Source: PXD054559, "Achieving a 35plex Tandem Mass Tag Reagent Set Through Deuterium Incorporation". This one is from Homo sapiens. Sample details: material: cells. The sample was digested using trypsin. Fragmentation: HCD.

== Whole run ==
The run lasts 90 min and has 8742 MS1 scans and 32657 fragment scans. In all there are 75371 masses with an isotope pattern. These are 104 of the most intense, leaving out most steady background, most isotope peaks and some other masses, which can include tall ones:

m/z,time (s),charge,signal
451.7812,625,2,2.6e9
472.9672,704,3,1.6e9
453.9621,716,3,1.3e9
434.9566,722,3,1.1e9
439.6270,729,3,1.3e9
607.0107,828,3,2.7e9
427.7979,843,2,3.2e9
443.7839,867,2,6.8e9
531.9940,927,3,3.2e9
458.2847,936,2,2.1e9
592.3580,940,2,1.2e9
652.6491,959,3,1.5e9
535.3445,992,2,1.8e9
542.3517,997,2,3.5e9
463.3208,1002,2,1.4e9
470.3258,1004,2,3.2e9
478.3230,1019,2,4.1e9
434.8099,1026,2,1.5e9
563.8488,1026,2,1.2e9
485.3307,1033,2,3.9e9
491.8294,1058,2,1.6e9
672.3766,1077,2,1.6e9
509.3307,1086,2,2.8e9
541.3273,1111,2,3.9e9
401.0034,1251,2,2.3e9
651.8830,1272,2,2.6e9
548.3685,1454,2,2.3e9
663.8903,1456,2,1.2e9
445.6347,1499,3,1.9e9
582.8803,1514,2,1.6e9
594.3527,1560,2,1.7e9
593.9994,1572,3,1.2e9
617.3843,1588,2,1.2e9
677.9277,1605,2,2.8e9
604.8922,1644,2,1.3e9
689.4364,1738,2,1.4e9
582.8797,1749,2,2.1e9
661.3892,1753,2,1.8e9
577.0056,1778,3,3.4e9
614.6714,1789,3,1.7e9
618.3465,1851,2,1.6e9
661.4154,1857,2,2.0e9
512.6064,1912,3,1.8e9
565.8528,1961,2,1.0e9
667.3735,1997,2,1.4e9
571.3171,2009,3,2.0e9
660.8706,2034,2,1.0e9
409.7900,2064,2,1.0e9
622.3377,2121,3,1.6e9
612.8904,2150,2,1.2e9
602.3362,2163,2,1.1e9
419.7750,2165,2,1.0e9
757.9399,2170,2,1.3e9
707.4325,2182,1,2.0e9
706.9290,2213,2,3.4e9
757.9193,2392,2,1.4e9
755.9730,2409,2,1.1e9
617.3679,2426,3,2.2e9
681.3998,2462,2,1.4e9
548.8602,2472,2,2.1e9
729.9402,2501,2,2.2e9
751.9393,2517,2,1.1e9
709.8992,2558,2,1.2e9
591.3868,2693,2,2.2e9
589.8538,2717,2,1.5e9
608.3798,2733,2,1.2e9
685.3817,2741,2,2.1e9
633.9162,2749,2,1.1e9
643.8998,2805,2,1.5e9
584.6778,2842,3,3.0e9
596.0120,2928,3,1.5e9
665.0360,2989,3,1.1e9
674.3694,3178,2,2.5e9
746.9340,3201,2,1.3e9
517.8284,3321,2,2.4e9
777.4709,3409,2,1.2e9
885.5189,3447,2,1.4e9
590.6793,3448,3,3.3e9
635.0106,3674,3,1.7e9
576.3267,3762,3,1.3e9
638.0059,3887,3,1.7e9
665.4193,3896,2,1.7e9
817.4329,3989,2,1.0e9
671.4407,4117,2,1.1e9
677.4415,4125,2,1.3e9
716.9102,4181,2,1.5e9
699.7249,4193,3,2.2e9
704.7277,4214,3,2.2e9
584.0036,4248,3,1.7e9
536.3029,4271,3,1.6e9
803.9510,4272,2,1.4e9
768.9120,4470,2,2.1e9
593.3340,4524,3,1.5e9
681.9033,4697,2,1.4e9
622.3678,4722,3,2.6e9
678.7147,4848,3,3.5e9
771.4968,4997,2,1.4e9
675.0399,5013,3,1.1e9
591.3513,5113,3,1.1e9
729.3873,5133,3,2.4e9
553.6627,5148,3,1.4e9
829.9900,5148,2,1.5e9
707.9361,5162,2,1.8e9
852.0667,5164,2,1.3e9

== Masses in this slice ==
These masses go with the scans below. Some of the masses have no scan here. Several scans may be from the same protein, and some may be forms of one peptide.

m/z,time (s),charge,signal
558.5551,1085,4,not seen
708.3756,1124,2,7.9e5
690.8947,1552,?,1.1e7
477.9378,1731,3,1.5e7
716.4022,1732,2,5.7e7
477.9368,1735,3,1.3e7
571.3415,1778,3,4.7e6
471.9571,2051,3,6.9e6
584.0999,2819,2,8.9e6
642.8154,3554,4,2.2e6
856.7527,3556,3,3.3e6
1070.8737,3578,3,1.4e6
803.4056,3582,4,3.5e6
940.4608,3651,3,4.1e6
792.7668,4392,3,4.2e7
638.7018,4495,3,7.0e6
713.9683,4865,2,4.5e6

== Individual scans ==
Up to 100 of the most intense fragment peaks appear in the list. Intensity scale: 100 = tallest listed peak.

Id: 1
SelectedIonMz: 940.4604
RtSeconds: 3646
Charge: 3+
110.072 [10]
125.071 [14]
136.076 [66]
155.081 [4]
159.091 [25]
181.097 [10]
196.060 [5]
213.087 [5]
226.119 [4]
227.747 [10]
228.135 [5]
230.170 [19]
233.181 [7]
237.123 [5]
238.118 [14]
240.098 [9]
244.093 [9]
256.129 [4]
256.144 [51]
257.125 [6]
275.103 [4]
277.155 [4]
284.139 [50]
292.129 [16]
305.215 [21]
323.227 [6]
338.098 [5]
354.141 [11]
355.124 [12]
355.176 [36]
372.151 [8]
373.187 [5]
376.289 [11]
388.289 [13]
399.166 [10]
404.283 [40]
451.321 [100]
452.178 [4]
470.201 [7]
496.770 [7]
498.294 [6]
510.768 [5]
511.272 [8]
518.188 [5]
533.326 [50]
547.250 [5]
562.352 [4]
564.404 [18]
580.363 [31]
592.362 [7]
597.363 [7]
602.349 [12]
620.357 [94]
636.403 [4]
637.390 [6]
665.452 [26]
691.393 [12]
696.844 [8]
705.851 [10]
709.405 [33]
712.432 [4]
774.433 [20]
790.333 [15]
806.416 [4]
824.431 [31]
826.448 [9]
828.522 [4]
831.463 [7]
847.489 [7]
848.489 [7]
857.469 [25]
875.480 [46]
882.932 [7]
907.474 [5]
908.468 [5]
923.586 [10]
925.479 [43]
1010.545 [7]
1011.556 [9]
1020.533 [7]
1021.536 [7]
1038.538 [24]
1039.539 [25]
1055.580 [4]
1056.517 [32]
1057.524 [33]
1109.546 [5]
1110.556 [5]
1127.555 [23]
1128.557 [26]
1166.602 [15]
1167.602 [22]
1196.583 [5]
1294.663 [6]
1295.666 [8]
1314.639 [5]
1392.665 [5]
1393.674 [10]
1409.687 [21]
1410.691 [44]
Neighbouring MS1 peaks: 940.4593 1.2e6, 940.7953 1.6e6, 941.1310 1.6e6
Fragment matches: {"imm Y": 136.076, "internal-PG": 155.081, "imm W": 159.091, "internal-DP": 213.087, "internal-PGT-H2O": 238.118, "internal-QD": 244.093, "internal-PGT": 256.129, "internal-PW-CO": 256.144, "internal-QQ": 257.125, "internal-PW": 284.139, "internal-YQ": 292.129, "tag ion": 305.215, "internal-PWA": 355.176, "internal-QQD": 372.151, "a1": 376.289, "internal-DPW": 399.166, "b1": 404.283, "y1": 451.321, "internal-DPWA": 470.201, "b2": 533.326, "internal-PGTYQ": 547.250, "y2-H2O": 562.352, "y2": 580.363, "a3": 592.362, "b3-H2O": 602.349, "b3": 620.357, "y3-H2O": 691.393, "y9-H2O²⁺": 696.844, "y9²⁺": 705.851, "y3": 709.405, "b5": 774.433, "y4-H2O": 806.416, "y4": 824.431, "a6": 847.489, "a6 iso1": 848.489, "b6-H2O": 857.469, "b6": 875.480, "y5-H2O": 907.474, "y5": 925.479, "a7": 1010.545, "b7-H2O": 1020.533, "b7-H2O iso1": 1021.536, "b7": 1038.538, "b7 iso1": 1039.539, "y6": 1056.517, "y6 iso1": 1057.524, "y7-H2O": 1109.546, "y7-H2O iso1": 1110.556, "y7": 1127.555, "y7 iso1": 1128.557, "b8": 1166.602, "b9": 1294.663, "b9 iso1": 1295.666, "b10-NH3": 1392.665, "y9-NH3": 1393.674, "b10": 1409.687, "y9": 1410.691}
Peptide call: (+304.21)-VESPGTYQQDPWAMTDEEK(+304.21) (prob. 99%)
From: AH receptor-interacting protein (AIP, O00170)

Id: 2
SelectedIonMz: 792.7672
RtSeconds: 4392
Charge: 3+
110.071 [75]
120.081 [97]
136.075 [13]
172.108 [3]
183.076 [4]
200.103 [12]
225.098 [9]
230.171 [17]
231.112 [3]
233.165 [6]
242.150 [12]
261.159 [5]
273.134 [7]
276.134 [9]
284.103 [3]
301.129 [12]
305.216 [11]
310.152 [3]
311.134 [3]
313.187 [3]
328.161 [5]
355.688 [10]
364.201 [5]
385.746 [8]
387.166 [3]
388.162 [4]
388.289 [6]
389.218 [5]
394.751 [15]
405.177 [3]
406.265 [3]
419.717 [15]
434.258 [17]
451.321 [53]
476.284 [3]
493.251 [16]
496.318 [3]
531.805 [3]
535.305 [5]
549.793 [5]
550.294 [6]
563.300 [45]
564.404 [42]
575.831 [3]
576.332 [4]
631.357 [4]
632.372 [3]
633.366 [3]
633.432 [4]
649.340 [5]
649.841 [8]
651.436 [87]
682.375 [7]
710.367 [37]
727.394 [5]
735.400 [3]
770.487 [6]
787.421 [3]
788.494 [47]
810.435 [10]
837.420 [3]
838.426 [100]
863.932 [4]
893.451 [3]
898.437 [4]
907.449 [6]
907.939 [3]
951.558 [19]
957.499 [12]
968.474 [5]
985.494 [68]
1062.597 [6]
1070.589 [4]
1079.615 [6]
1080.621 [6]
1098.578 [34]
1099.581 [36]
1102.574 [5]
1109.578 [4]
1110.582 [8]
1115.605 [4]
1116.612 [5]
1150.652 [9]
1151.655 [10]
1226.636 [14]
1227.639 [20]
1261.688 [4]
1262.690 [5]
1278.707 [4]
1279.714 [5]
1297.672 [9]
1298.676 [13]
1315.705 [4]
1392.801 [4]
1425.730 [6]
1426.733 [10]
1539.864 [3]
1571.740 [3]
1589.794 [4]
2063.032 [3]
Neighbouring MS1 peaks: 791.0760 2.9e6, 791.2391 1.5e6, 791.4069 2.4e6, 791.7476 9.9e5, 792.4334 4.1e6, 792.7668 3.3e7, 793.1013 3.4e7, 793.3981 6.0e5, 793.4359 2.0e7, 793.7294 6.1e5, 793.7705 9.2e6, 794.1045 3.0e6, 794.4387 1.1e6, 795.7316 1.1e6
Fragment matches: {"imm H": 110.071, "imm F": 120.081, "imm Y": 136.075, "internal-QA-CO": 172.108, "internal-QA": 200.103, "internal-HS": 225.098, "internal-FL-CO": 233.165, "internal-LQ": 242.150, "internal-FL": 261.159, "internal-YH-CO": 273.134, "internal-FQ": 276.134, "internal-YH": 301.129, "tag ion": 305.216, "internal-LQA": 313.187, "internal-QAQ": 328.161, "y4-H2O²⁺": 385.746, "internal-EFQ-H2O": 387.166, "internal-YHS": 388.162, "internal-QFL": 389.218, "y4²⁺": 394.751, "internal-EFQ": 405.177, "a1": 406.265, "b1": 434.258, "y1": 451.321, "y5²⁺": 476.284, "a2": 535.305, "b2": 563.300, "y2": 564.404, "y7²⁺": 575.831, "y7²⁺ iso1": 576.332, "y3": 651.436, "a3": 682.375, "b3": 710.367, "y4-H2O": 770.487, "y4": 788.494, "a4": 810.435, "b4": 838.426, "b12-NH3²⁺": 898.437, "y5": 951.558, "a5": 957.499, "b5-NH3": 968.474, "b5": 985.494, "y6-NH3": 1062.597, "a6": 1070.589, "y6": 1079.615, "y6 iso1": 1080.621, "b6": 1098.578, "b6 iso1": 1099.581, "y7": 1150.652, "y7 iso1": 1151.655, "b7": 1226.636, "b7 iso1": 1227.639, "y8-NH3": 1261.688, "y8-NH3 iso1": 1262.690, "y8": 1278.707, "y8 iso1": 1279.714, "b8": 1297.672, "b8 iso1": 1298.676, "b9": 1425.730, "b9 iso1": 1426.733}
Peptide call: (+304.21)-EEFQFLQAQYHSLK(+304.21) (prob. 99%)
From: Transducin-like enhancer protein 4 (TLE4, Q04727) (or a close relative)

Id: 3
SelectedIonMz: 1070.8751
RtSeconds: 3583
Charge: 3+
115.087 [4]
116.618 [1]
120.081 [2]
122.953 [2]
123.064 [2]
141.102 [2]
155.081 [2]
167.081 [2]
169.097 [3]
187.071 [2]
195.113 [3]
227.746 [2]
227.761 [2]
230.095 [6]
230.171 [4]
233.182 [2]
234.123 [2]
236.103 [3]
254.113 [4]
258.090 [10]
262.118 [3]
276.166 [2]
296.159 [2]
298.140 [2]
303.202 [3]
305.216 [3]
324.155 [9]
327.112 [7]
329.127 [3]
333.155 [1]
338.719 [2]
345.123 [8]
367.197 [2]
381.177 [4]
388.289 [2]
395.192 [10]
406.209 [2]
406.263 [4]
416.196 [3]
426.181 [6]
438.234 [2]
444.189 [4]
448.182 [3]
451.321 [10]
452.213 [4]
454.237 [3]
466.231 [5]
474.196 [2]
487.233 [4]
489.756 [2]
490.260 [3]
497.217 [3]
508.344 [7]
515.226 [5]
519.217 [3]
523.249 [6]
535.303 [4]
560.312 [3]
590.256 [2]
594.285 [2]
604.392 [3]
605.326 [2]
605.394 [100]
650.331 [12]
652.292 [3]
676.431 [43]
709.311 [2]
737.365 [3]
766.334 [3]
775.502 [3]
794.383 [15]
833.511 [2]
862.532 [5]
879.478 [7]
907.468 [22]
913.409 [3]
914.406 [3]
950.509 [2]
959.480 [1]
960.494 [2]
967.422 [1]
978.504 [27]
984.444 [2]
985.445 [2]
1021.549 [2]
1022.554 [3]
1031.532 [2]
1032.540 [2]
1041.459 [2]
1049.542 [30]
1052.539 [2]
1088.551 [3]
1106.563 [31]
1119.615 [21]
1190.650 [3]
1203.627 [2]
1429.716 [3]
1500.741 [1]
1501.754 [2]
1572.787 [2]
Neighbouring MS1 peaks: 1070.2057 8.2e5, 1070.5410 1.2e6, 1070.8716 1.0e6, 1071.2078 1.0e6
Fragment matches: {"imm F": 120.081, "internal-AP-CO": 141.102, "internal-GP": 155.081, "internal-AP": 169.097, "internal-GE": 187.071, "internal-PP": 195.113, "internal-PC(+57.02)-CO": 230.095, "internal-NF-CO": 234.123, "internal-PC(+57.02)": 258.090, "internal-NF": 262.118, "internal-PEA": 298.140, "y3²⁺": 303.202, "tag ion": 305.216, "internal-PPE": 324.155, "internal-PC(+57.02)S-H2O": 327.112, "internal-APC(+57.02)": 329.127, "internal-NFA": 333.155, "y4²⁺": 338.719, "internal-PC(+57.02)S": 345.123, "internal-GPPE": 381.177, "internal-PPEA": 395.192, "b1": 406.263, "internal-PC(+57.02)SV": 444.189, "internal-GENF": 448.182, "y1": 451.321, "internal-PPEAA": 466.231, "y2": 508.344, "internal-PC(+57.02)SVA": 515.226, "internal-PPEAAG": 523.249, "b2": 535.303, "y8²⁺": 560.312, "y3": 605.394, "b3": 650.331, "y4": 676.431, "b4": 737.365, "y5": 775.502, "b5": 794.383, "y6": 862.532, "a6": 879.478, "b6": 907.468, "a7": 950.509, "b7-H2O": 960.494, "b7": 978.504, "a8": 1021.549, "y7": 1022.554, "b8-H2O": 1031.532, "b8-H2O iso1": 1032.540, "b8": 1049.542, "b9-H2O": 1088.551, "b9": 1106.563, "y8": 1119.615, "y9": 1190.650, "b10": 1203.627, "b12": 1429.716, "b13": 1500.741, "b13 iso1": 1501.754}
Peptide call: (+304.21)-TEDSGLAAGPPEAAGENFAPC(+57.02)SVAPGK(+304.21) as its M+2 isotope (prob. 95%); (+304.21)-TEDSGLAAGPPEAAGEN(+0.98)FAPC(+57.02)SVAPGK(+304.21) as its M+1 isotope (prob. 5%)
Either deamidation, or the instrument picked a heavier isotope.
From: FLYWCH family member 2 (FLYWCH2, Q96CP2)

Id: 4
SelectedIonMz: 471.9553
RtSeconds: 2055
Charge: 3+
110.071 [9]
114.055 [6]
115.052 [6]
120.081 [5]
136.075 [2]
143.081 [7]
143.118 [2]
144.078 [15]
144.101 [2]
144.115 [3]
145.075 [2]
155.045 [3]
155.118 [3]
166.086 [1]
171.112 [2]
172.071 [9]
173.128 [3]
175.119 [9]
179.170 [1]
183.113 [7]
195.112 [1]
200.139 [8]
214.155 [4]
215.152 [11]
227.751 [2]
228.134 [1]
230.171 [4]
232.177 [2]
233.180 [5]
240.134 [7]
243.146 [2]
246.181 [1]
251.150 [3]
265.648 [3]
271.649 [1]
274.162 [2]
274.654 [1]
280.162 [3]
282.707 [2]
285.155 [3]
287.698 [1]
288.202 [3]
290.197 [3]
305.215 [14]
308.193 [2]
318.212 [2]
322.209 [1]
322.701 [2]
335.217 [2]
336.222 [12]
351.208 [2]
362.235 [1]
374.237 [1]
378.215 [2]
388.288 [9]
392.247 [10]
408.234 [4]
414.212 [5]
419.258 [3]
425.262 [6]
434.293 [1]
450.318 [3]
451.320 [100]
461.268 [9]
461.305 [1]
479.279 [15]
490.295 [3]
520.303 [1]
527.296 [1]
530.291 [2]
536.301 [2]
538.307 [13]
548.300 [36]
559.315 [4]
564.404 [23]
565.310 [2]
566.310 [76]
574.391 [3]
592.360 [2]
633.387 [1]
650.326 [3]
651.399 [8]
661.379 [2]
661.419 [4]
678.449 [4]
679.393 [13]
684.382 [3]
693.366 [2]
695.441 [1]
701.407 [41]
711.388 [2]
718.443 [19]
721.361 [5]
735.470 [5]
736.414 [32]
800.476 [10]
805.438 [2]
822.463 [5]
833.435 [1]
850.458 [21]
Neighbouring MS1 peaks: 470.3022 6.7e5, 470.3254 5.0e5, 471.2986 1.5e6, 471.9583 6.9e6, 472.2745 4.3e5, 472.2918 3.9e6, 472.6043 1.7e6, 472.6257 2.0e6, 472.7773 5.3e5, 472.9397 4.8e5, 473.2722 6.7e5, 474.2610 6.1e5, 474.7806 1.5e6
Fragment matches: {"internal-LG-CO": 143.118, "internal-GN-CO": 144.078, "internal-LG": 171.112, "internal-GN": 172.071, "internal-NL-CO": 200.139, "internal-NL": 228.134, "y2²⁺": 282.707, "internal-LGN": 285.155, "tag ion": 305.215, "b1": 392.247, "y1-NH3": 434.293, "y1": 451.320, "b2-H2O": 461.268, "b2": 479.279, "b3-H2O": 548.300, "y2": 564.404, "b3": 566.310, "a4": 651.399, "b4-H2O": 661.379, "y3-NH3": 661.419, "y3": 678.449, "b4": 679.393, "y4-NH3": 718.443, "y4": 735.470, "b5": 736.414, "a6": 822.463, "b6-NH3": 833.435, "b6": 850.458}
Peptide call: (+304.21)-SSSLGNLK(+304.21) (prob. 99%)
From: Liprin-beta-1 (PPFIBP1, Q86W92)

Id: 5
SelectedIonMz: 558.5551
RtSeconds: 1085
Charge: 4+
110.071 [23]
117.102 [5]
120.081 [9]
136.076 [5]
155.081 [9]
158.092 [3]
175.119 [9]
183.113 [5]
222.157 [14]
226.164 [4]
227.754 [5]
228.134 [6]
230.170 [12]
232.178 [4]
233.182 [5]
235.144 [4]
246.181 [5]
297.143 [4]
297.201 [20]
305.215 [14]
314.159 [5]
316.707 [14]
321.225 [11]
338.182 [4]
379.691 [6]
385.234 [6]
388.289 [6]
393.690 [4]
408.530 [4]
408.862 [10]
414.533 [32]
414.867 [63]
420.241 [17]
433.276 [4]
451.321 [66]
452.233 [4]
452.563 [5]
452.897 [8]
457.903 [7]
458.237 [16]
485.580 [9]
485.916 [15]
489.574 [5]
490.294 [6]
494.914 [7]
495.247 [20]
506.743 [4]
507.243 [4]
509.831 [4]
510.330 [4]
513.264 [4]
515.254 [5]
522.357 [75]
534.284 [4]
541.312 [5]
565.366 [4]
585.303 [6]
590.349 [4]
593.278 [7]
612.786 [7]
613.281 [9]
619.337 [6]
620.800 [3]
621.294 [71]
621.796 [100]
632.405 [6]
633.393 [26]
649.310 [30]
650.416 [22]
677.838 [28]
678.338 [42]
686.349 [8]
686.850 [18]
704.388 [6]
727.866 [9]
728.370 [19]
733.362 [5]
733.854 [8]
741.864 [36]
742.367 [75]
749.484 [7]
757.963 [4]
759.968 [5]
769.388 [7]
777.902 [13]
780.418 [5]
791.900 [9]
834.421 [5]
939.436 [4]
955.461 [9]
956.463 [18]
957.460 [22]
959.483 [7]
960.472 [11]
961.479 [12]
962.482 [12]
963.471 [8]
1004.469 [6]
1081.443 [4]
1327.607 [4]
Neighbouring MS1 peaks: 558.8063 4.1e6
Fragment matches: {"imm H": 110.071, "y1²⁺": 226.164, "tag ion": 305.215, "b4²⁺": 393.690, "b8³⁺": 414.533, "b1": 420.241, "y1": 451.321, "b10³⁺": 494.914, "b6-NH3²⁺": 506.743, "b6-NH3²⁺ iso1": 507.243, "b6²⁺": 515.254, "y2": 522.357, "b2": 534.284, "b8-NH3²⁺": 612.786, "b8²⁺": 621.294, "b8²⁺ iso1": 621.796, "y3-H2O": 632.405, "y3-NH3": 633.393, "b3": 649.310, "y3": 650.416, "b9²⁺": 677.838, "b9²⁺ iso1": 678.338, "b10²⁺": 741.864, "y4": 749.484}
Peptide call: (+304.21)-DNDHSRPDIQVQAK(+304.21) (prob. 99%)
From: Probable arginine--tRNA ligase, mitochondrial (RARS2, Q5T160)

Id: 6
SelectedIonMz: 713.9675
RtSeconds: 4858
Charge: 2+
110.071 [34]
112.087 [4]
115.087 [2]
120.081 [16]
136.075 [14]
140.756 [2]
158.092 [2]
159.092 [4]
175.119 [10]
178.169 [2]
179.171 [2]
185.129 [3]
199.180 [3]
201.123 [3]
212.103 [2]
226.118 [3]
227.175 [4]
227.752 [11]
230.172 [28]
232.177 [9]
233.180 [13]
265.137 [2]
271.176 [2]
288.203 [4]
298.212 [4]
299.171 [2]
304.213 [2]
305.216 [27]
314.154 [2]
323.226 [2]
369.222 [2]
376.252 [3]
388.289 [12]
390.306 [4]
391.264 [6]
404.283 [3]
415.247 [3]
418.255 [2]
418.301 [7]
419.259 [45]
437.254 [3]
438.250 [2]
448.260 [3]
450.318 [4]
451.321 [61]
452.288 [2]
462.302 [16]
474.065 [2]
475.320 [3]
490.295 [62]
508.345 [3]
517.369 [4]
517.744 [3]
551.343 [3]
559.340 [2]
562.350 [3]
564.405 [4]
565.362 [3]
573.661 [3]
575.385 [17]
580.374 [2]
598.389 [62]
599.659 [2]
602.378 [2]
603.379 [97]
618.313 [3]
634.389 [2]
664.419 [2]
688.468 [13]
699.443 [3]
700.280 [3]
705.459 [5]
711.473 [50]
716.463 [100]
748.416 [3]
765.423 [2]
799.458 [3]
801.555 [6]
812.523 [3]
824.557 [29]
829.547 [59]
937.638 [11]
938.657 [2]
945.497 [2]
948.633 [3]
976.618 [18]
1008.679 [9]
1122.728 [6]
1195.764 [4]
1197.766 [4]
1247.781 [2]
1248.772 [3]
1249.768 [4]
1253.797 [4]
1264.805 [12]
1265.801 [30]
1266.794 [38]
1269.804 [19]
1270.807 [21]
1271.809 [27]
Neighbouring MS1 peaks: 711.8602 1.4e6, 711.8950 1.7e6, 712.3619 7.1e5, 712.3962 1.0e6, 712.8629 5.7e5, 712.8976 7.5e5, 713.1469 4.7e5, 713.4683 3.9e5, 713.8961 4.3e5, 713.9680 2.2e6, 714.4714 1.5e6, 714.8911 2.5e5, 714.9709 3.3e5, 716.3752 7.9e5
Fragment matches: {"imm F": 120.081, "internal-AL": 185.129, "internal-LL-CO": 199.180, "internal-LL": 227.175, "internal-ALL": 298.212, "tag ion": 305.216, "a1": 391.264, "b1": 419.259, "y1": 451.321, "a2": 462.302, "b2": 490.295, "a3": 575.385, "y2-H2O": 580.374, "y2": 598.389, "b3": 603.379, "a4": 688.468, "b4-NH3": 699.443, "precursor-NH3²⁺": 705.459, "y3": 711.473, "b4": 716.463, "a5": 801.555, "b5-NH3": 812.523, "y4": 824.557, "b5": 829.547, "y5": 937.638, "b6": 976.618, "y6": 1008.679}
Peptide call: (+304.21)-NALLLFK(+304.21) (prob. 99%)
From: FHF complex subunit HOOK-interacting protein 1A (FHIP1A, Q05DH4)

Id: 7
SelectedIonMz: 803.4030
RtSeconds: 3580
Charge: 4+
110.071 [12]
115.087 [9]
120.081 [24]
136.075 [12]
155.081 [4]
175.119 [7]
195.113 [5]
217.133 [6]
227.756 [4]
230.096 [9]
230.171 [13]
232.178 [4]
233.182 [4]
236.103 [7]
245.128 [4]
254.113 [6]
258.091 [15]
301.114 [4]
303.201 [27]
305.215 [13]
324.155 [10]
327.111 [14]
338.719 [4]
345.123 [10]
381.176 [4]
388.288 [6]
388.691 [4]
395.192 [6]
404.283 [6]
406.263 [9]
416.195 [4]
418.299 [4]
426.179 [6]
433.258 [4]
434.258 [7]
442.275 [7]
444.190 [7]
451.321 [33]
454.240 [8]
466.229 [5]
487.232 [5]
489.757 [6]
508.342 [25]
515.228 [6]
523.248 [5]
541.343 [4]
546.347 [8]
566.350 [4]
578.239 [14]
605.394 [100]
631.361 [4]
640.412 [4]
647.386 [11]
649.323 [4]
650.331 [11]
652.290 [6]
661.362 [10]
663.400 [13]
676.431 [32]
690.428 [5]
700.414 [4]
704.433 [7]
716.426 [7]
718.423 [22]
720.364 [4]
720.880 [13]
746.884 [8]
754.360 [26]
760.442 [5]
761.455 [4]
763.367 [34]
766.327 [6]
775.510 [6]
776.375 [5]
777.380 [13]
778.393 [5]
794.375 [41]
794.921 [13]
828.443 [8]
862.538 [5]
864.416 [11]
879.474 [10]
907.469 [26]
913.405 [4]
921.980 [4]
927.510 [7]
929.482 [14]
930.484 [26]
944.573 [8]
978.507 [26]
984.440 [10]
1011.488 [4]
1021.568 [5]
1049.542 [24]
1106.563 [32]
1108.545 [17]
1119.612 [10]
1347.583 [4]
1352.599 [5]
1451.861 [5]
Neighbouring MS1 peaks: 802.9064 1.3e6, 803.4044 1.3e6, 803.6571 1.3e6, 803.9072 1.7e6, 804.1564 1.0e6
Fragment matches: {"imm F": 120.081, "y3²⁺": 303.201, "tag ion": 305.215, "internal-PPE": 324.155, "internal-PC(+57.02)S-H2O": 327.111, "y4²⁺": 338.719, "internal-PC(+57.02)S": 345.123, "internal-GPPE": 381.176, "internal-PPEA": 395.192, "b1": 406.263, "internal-PC(+57.02)SV": 444.190, "y1": 451.321, "internal-PPEAA": 466.229, "y2": 508.342, "internal-PC(+57.02)SVA": 515.228, "internal-PPEAAG": 523.248, "y3": 605.394, "b3": 650.331, "y4": 676.431, "b5-H2O": 776.375, "b5-H2O iso1": 777.380, "y6": 862.538, "a6": 879.474, "b6": 907.469, "b7": 978.507, "b8": 1049.542, "b9": 1106.563, "y8": 1119.612}
Peptide call: (+304.21)-TEDSGLAAGPPEAAGEN(+0.98)FAPC(+57.02)SVAPGK(+304.21) as its M+1 isotope (prob. 85%); (+304.21)-TEDSGLAAGPPEAAGENFAPC(+57.02)SVAPGK(+304.21) as its M+2 isotope (prob. 5%)
Either deamidation, or the instrument picked a heavier isotope.
From: FLYWCH family member 2 (FLYWCH2, Q96CP2)

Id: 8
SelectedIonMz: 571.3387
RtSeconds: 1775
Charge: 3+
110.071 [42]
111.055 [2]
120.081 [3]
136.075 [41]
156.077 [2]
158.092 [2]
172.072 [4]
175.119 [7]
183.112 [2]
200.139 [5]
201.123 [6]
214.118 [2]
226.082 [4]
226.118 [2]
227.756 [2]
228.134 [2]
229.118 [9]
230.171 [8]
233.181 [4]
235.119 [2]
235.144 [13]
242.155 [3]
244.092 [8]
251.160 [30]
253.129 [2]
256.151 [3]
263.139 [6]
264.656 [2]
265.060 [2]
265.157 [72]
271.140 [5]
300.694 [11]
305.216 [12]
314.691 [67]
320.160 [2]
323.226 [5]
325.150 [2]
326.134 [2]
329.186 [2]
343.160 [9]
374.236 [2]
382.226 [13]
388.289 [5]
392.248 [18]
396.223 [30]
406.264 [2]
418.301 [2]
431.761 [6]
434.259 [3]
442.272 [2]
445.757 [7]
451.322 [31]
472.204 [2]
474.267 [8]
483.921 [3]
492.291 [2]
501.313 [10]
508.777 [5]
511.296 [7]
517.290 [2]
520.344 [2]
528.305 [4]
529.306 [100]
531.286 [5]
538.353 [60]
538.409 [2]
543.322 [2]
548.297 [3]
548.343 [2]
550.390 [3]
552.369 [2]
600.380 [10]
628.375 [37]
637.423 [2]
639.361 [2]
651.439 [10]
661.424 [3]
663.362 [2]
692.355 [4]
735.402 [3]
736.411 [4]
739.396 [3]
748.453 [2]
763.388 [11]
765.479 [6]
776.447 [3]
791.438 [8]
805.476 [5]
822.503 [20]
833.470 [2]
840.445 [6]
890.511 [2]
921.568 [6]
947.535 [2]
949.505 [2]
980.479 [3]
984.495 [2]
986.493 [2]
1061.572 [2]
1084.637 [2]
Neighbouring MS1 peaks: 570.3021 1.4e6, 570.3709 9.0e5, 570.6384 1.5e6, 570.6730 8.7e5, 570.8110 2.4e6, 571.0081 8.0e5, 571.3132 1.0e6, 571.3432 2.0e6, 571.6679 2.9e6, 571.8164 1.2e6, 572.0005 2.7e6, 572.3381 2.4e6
Fragment matches: {"imm H": 110.071, "imm Y": 136.075, "internal-GN": 172.072, "internal-IS-H2O": 183.112, "internal-NI-CO": 200.139, "internal-IS": 201.123, "internal-NI": 228.134, "internal-VY-CO": 235.144, "b2-H2O²⁺": 256.151, "internal-VY": 263.139, "b2²⁺": 265.157, "internal-VGN": 271.140, "tag ion": 305.216, "b3²⁺": 314.691, "internal-YVG": 320.160, "y4-H2O²⁺": 374.236, "b1": 392.248, "b4²⁺": 396.223, "b5²⁺": 445.757, "y1": 451.322, "b6²⁺": 474.267, "a2": 501.313, "b2-H2O": 511.296, "y2-H2O": 520.344, "b2": 529.306, "b7²⁺": 531.286, "y2": 538.353, "a3": 600.380, "b3": 628.375, "y3": 651.439, "y4-NH3": 748.453, "y4": 765.479, "b4": 791.438, "y5-NH3": 805.476, "y5": 822.503, "b5": 890.511, "y6": 921.568, "b6": 947.535, "b7": 1061.572, "y7": 1084.637}
Peptide call: (+304.21)-SHVYVGNISK(+304.21) (prob. 99%)
From: Little elongation complex subunit 1 (ICE1, Q9Y2F5)

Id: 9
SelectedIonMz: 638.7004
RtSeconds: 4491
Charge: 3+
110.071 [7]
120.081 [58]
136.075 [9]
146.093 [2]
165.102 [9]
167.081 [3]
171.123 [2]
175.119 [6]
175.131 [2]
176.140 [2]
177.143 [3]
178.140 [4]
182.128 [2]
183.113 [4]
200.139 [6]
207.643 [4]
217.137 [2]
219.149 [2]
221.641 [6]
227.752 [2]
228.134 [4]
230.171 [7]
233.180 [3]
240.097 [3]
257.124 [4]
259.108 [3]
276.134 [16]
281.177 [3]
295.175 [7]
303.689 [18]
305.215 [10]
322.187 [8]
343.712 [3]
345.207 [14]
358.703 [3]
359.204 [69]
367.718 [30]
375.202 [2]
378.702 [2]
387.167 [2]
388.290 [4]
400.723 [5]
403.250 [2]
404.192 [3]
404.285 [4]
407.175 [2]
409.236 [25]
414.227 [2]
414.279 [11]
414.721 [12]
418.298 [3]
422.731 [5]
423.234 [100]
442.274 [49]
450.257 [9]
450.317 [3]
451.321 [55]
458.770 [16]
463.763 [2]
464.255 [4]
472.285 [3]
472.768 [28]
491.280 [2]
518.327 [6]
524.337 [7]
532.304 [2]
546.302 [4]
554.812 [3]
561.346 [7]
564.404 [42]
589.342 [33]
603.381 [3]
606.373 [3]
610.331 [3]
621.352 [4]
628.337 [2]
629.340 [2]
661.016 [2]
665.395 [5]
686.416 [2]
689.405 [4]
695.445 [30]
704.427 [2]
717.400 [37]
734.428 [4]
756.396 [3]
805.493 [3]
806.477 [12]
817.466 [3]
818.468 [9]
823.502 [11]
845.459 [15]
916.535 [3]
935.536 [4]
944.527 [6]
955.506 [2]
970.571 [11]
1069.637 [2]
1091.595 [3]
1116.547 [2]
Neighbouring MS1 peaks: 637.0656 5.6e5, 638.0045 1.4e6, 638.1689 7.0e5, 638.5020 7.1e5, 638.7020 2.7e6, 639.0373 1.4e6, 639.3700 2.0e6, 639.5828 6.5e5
Fragment matches: {"imm H": 110.071, "imm F": 120.081, "internal-QV-CO": 200.139, "b1²⁺": 221.641, "internal-QV": 228.134, "internal-QQ": 257.124, "internal-FQ": 276.134, "b2²⁺": 295.175, "tag ion": 305.215, "b3²⁺": 359.204, "internal-QVF": 375.202, "internal-FQQ": 404.192, "internal-FQM": 407.175, "b4-H2O²⁺": 414.227, "a1": 414.279, "b4-NH3²⁺": 414.721, "b4²⁺": 423.234, "b1": 442.274, "y1": 451.321, "b5-H2O²⁺": 463.763, "b5-NH3²⁺": 464.255, "b5²⁺": 472.768, "b6²⁺": 546.302, "a2": 561.346, "y2": 564.404, "b2": 589.342, "b7²⁺": 610.331, "a3": 689.405, "y3": 695.445, "b3": 717.400, "y4-H2O": 805.493, "y4-NH3": 806.477, "a4": 817.466, "y4": 823.502, "b4": 845.459, "a5": 916.535, "b5": 944.527, "y5": 970.571, "y6": 1069.637, "b6": 1091.595}
Peptide call: (+304.21)-HFQQVFQMLK(+304.21) (prob. 99%)
From: Probable arginine--tRNA ligase, mitochondrial (RARS2, Q5T160)

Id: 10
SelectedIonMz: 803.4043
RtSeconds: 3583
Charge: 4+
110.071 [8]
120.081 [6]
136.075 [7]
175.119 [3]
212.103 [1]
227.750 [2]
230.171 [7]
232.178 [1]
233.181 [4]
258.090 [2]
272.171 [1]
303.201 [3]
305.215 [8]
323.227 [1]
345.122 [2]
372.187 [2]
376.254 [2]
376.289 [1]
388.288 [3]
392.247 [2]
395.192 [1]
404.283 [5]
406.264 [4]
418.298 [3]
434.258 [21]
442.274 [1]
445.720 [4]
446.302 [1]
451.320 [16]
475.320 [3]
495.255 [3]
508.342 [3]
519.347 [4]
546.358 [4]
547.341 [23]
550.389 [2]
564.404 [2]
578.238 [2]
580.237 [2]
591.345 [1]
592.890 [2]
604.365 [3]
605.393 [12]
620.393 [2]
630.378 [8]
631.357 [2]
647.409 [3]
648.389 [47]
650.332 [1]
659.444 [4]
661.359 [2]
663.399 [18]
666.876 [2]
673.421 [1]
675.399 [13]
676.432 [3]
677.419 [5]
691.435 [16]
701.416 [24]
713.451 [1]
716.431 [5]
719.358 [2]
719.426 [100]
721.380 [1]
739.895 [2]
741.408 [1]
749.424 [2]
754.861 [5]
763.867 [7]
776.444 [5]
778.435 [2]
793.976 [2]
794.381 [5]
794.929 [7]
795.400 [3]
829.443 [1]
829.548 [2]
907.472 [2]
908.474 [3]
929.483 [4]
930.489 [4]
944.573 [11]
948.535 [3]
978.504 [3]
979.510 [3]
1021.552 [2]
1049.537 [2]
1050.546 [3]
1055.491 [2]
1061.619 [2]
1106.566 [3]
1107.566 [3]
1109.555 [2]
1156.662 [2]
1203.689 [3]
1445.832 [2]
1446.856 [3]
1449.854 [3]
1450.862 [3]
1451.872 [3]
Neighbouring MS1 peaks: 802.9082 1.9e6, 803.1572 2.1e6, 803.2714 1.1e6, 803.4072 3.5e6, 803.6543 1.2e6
Fragment matches: {"imm F": 120.081, "y3²⁺": 303.201, "tag ion": 305.215, "b1": 406.264, "y1": 451.320, "y2": 508.342, "y3": 605.393, "b3": 650.332, "y4": 676.432, "b4-H2O": 719.358, "b5": 794.381, "b6": 907.472, "b6 iso1": 908.474, "b7": 978.504, "b7 iso1": 979.510, "a8": 1021.552, "b8": 1049.537, "b8 iso1": 1050.546, "b9": 1106.566, "b9 iso1": 1107.566}
Peptide call: (+304.21)-TEDSGLAAGPPEAAGEN(+0.98)FAPC(+57.02)SVAPGK(+304.21) as its M+1 isotope (prob. 85%); (+304.21)-TEDSGLAAGPPEAAGENFAPC(+57.02)SVAPGK(+304.21) as its M+2 isotope (prob. 5%)
Either deamidation, or the instrument picked a heavier isotope.
From: FLYWCH family member 2 (FLYWCH2, Q96CP2)

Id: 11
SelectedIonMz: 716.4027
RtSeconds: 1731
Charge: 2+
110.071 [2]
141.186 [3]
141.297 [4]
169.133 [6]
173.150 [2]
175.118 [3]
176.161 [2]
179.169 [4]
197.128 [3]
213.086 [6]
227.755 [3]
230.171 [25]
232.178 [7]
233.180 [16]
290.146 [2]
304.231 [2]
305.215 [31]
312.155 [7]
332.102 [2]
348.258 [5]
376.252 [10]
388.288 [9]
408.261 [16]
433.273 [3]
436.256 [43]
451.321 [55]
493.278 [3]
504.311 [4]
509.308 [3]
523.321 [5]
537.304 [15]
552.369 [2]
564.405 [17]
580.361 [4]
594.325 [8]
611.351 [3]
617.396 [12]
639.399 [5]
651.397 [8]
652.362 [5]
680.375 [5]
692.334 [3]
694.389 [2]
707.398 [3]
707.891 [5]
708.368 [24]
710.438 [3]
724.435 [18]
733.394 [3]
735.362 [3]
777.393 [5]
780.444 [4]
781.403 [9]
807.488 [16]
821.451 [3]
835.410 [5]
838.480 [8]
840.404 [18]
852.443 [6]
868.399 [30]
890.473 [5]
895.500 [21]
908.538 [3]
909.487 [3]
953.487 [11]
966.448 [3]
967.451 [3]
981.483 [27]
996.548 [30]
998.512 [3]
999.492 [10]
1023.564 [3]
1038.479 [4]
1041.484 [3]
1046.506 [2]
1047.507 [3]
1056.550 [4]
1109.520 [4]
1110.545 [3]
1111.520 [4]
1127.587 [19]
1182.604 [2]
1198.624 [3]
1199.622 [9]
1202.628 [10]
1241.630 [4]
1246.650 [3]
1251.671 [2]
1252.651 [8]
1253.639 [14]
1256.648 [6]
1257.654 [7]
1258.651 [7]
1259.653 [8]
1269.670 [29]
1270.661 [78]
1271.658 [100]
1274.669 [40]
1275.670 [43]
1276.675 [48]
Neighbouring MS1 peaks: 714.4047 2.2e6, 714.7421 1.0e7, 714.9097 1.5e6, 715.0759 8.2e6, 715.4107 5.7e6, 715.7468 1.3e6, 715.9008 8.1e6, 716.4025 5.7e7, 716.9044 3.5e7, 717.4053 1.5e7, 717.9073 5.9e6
Fragment matches: {"tag ion": 305.215, "internal-GNC(+57.02)": 332.102, "a1": 408.261, "b1": 436.256, "y1": 451.321, "a2": 509.308, "b2": 537.304, "y2": 564.405, "b3": 594.325, "a4": 680.375, "precursor-H2O²⁺": 707.398, "precursor-NH3²⁺": 707.891, "b4": 708.368, "y3": 724.435, "y4-NH3": 821.451, "y4": 838.480, "a5": 840.404, "b5": 868.399, "y5": 895.500, "a6": 953.487, "b6": 981.483, "y6": 996.548}
Peptide call: (+304.21)-MTGNC(+57.02)LK(+304.21) (prob. 98%)
From: Ribosome biogenesis protein BRX1 homolog (BRIX1, Q8TDN6)

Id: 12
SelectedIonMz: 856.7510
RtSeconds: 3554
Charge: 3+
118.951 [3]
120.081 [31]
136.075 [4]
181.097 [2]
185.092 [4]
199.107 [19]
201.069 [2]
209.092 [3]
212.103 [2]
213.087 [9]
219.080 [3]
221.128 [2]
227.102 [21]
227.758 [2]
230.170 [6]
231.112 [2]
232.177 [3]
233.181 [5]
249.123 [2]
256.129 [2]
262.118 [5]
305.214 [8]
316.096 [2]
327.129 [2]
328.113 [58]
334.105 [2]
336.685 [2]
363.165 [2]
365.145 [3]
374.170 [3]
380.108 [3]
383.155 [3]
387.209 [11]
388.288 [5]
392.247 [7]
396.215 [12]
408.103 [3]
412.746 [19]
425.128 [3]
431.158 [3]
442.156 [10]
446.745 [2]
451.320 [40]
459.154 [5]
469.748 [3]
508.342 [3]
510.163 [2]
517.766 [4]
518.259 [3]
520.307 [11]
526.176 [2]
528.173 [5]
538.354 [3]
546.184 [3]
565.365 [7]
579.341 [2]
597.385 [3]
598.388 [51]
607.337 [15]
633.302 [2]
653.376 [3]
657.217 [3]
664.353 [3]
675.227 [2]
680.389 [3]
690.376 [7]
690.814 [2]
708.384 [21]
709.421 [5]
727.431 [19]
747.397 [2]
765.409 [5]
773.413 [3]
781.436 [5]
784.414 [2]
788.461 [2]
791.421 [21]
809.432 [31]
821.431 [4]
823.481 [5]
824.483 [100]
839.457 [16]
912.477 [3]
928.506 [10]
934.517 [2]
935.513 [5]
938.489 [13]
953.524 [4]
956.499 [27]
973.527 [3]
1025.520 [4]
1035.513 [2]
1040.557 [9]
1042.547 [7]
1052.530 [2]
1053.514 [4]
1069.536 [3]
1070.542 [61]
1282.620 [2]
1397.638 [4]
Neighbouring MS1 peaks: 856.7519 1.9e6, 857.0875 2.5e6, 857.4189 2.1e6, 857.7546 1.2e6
Fragment matches: {"imm F": 120.081, "internal-PD-CO": 185.092, "internal-EP-CO": 199.107, "internal-MS-H2O": 201.069, "internal-EP-H2O": 209.092, "internal-NP": 212.103, "internal-PD": 213.087, "internal-MS": 219.080, "internal-TF-CO": 221.128, "internal-EP": 227.102, "internal-TF-H2O": 231.112, "internal-TF": 249.123, "internal-FN": 262.118, "tag ion": 305.214, "internal-DMS-H2O": 316.096, "internal-NPD": 327.129, "internal-PDD": 328.113, "internal-DMS": 334.105, "internal-TFN": 363.165, "internal-PEF": 374.170, "b1": 392.247, "y4²⁺": 412.746, "internal-NPDD": 442.156, "y1": 451.320, "internal-PDDM": 459.154, "b2": 520.307, "internal-PDDMS": 546.184, "a3": 579.341, "y2": 598.388, "b3": 607.337, "internal-PDDMSE": 675.227, "a4": 680.389, "b4-H2O": 690.376, "b4": 708.384, "y3-H2O": 709.421, "y3": 727.431, "a5": 781.436, "b5-H2O": 791.421, "b5": 809.432, "y4": 824.483, "a6": 928.506, "y5-H2O": 935.513, "b6-H2O": 938.489, "y5": 953.524, "b6": 956.499, "y6": 1040.557, "a7": 1042.547, "b7-H2O": 1052.530, "b7-NH3": 1053.514, "b7": 1070.542, "b9": 1282.620, "b10": 1397.638}
Peptide call: (+304.21)-SQSTTFNPDDMSEPEFK(+304.21) (prob. 99%)
From: Liprin-beta-1 (PPFIBP1, Q86W92)

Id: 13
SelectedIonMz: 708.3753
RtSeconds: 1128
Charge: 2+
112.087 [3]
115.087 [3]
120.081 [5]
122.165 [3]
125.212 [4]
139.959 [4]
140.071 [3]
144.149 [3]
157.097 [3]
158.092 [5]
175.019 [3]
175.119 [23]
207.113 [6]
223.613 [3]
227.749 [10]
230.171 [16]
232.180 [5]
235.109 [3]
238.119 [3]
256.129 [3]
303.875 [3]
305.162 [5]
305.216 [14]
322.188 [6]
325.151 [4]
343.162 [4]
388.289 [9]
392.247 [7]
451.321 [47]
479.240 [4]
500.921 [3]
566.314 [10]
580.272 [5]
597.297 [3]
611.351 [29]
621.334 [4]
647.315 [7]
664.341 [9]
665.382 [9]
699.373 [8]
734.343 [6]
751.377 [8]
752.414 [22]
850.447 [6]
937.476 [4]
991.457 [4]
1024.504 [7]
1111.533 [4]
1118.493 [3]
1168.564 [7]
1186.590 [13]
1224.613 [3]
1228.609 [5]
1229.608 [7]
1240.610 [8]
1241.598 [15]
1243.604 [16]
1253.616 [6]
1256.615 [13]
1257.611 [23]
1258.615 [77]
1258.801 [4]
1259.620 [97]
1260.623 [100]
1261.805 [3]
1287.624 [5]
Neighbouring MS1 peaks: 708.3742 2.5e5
Fragment matches: {"imm R-NH3": 112.087, "imm F": 120.081, "y1-NH3": 158.092, "y1": 175.119, "y2-NH3": 305.162, "tag ion": 305.216, "y2": 322.188, "b1": 392.247, "b3": 566.314, "y6-NH3": 647.315, "y6": 664.341, "b4": 665.382, "precursor-H2O²⁺": 699.373, "y7-NH3": 734.343, "y7": 751.377, "b5": 752.414, "y8": 850.447, "y9": 937.476, "y10": 1024.504}
Peptide call: (+304.21)-SSSVSPSASFR (prob. 99%)
From: Transducin-like enhancer protein 4 (TLE4, Q04727)

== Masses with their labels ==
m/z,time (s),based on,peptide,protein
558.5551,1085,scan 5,(+304.21)-DNDHSRPDIQVQAK(+304.21),RARS2
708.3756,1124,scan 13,(+304.21)-SSSVSPSASFR,TLE4
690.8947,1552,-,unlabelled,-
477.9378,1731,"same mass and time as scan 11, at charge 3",(+304.21)-MTGNC(+57.02)LK(+304.21),BRIX1
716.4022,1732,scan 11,(+304.21)-MTGNC(+57.02)LK(+304.21),BRIX1
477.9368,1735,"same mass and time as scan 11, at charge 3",(+304.21)-MTGNC(+57.02)LK(+304.21),BRIX1
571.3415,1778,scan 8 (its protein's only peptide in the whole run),(+304.21)-SHVYVGNISK(+304.21),ICE1 (rests on one peptide)
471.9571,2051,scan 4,(+304.21)-SSSLGNLK(+304.21),PPFIBP1
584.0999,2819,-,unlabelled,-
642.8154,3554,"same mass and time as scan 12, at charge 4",(+304.21)-SQSTTFNPDDMSEPEFK(+304.21),PPFIBP1
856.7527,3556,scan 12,(+304.21)-SQSTTFNPDDMSEPEFK(+304.21),PPFIBP1
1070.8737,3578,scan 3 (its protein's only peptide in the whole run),(+304.21)-TEDSGLAAGPPEAAGENFAPC(+57.02)SVAPGK(+304.21) as its M+2 isotope,FLYWCH2 (rests on one peptide)
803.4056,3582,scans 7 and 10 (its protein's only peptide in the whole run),(+304.21)-TEDSGLAAGPPEAAGEN(+0.98)FAPC(+57.02)SVAPGK(+304.21) as its M+1 isotope,FLYWCH2 (rests on one peptide)
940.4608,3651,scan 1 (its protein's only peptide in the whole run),(+304.21)-VESPGTYQQDPWAMTDEEK(+304.21),AIP (rests on one peptide)
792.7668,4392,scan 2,(+304.21)-EEFQFLQAQYHSLK(+304.21),TLE4 (or a close relative)
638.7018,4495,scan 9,(+304.21)-HFQQVFQMLK(+304.21),RARS2
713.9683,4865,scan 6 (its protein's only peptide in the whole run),(+304.21)-NALLLFK(+304.21),FHIP1A (rests on one peptide)

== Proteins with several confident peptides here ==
- Scans 2 and 13: 2 peptides of Transducin-like enhancer protein 4 (TLE4, Q04727). These scans cover residues 37-50 and 204-214 of its 773 residues. 1 of the peptides could also come from a close relative.
- Scans 4 and 12: 2 peptides of Liprin-beta-1 (PPFIBP1, Q86W92). These scans cover residues 464-471 and 599-615 of its 1011 residues.
- Scans 5 and 9: 2 peptides of Probable arginine--tRNA ligase, mitochondrial (RARS2, Q5T160). These scans cover residues 53-66 and 353-362 of its 578 residues.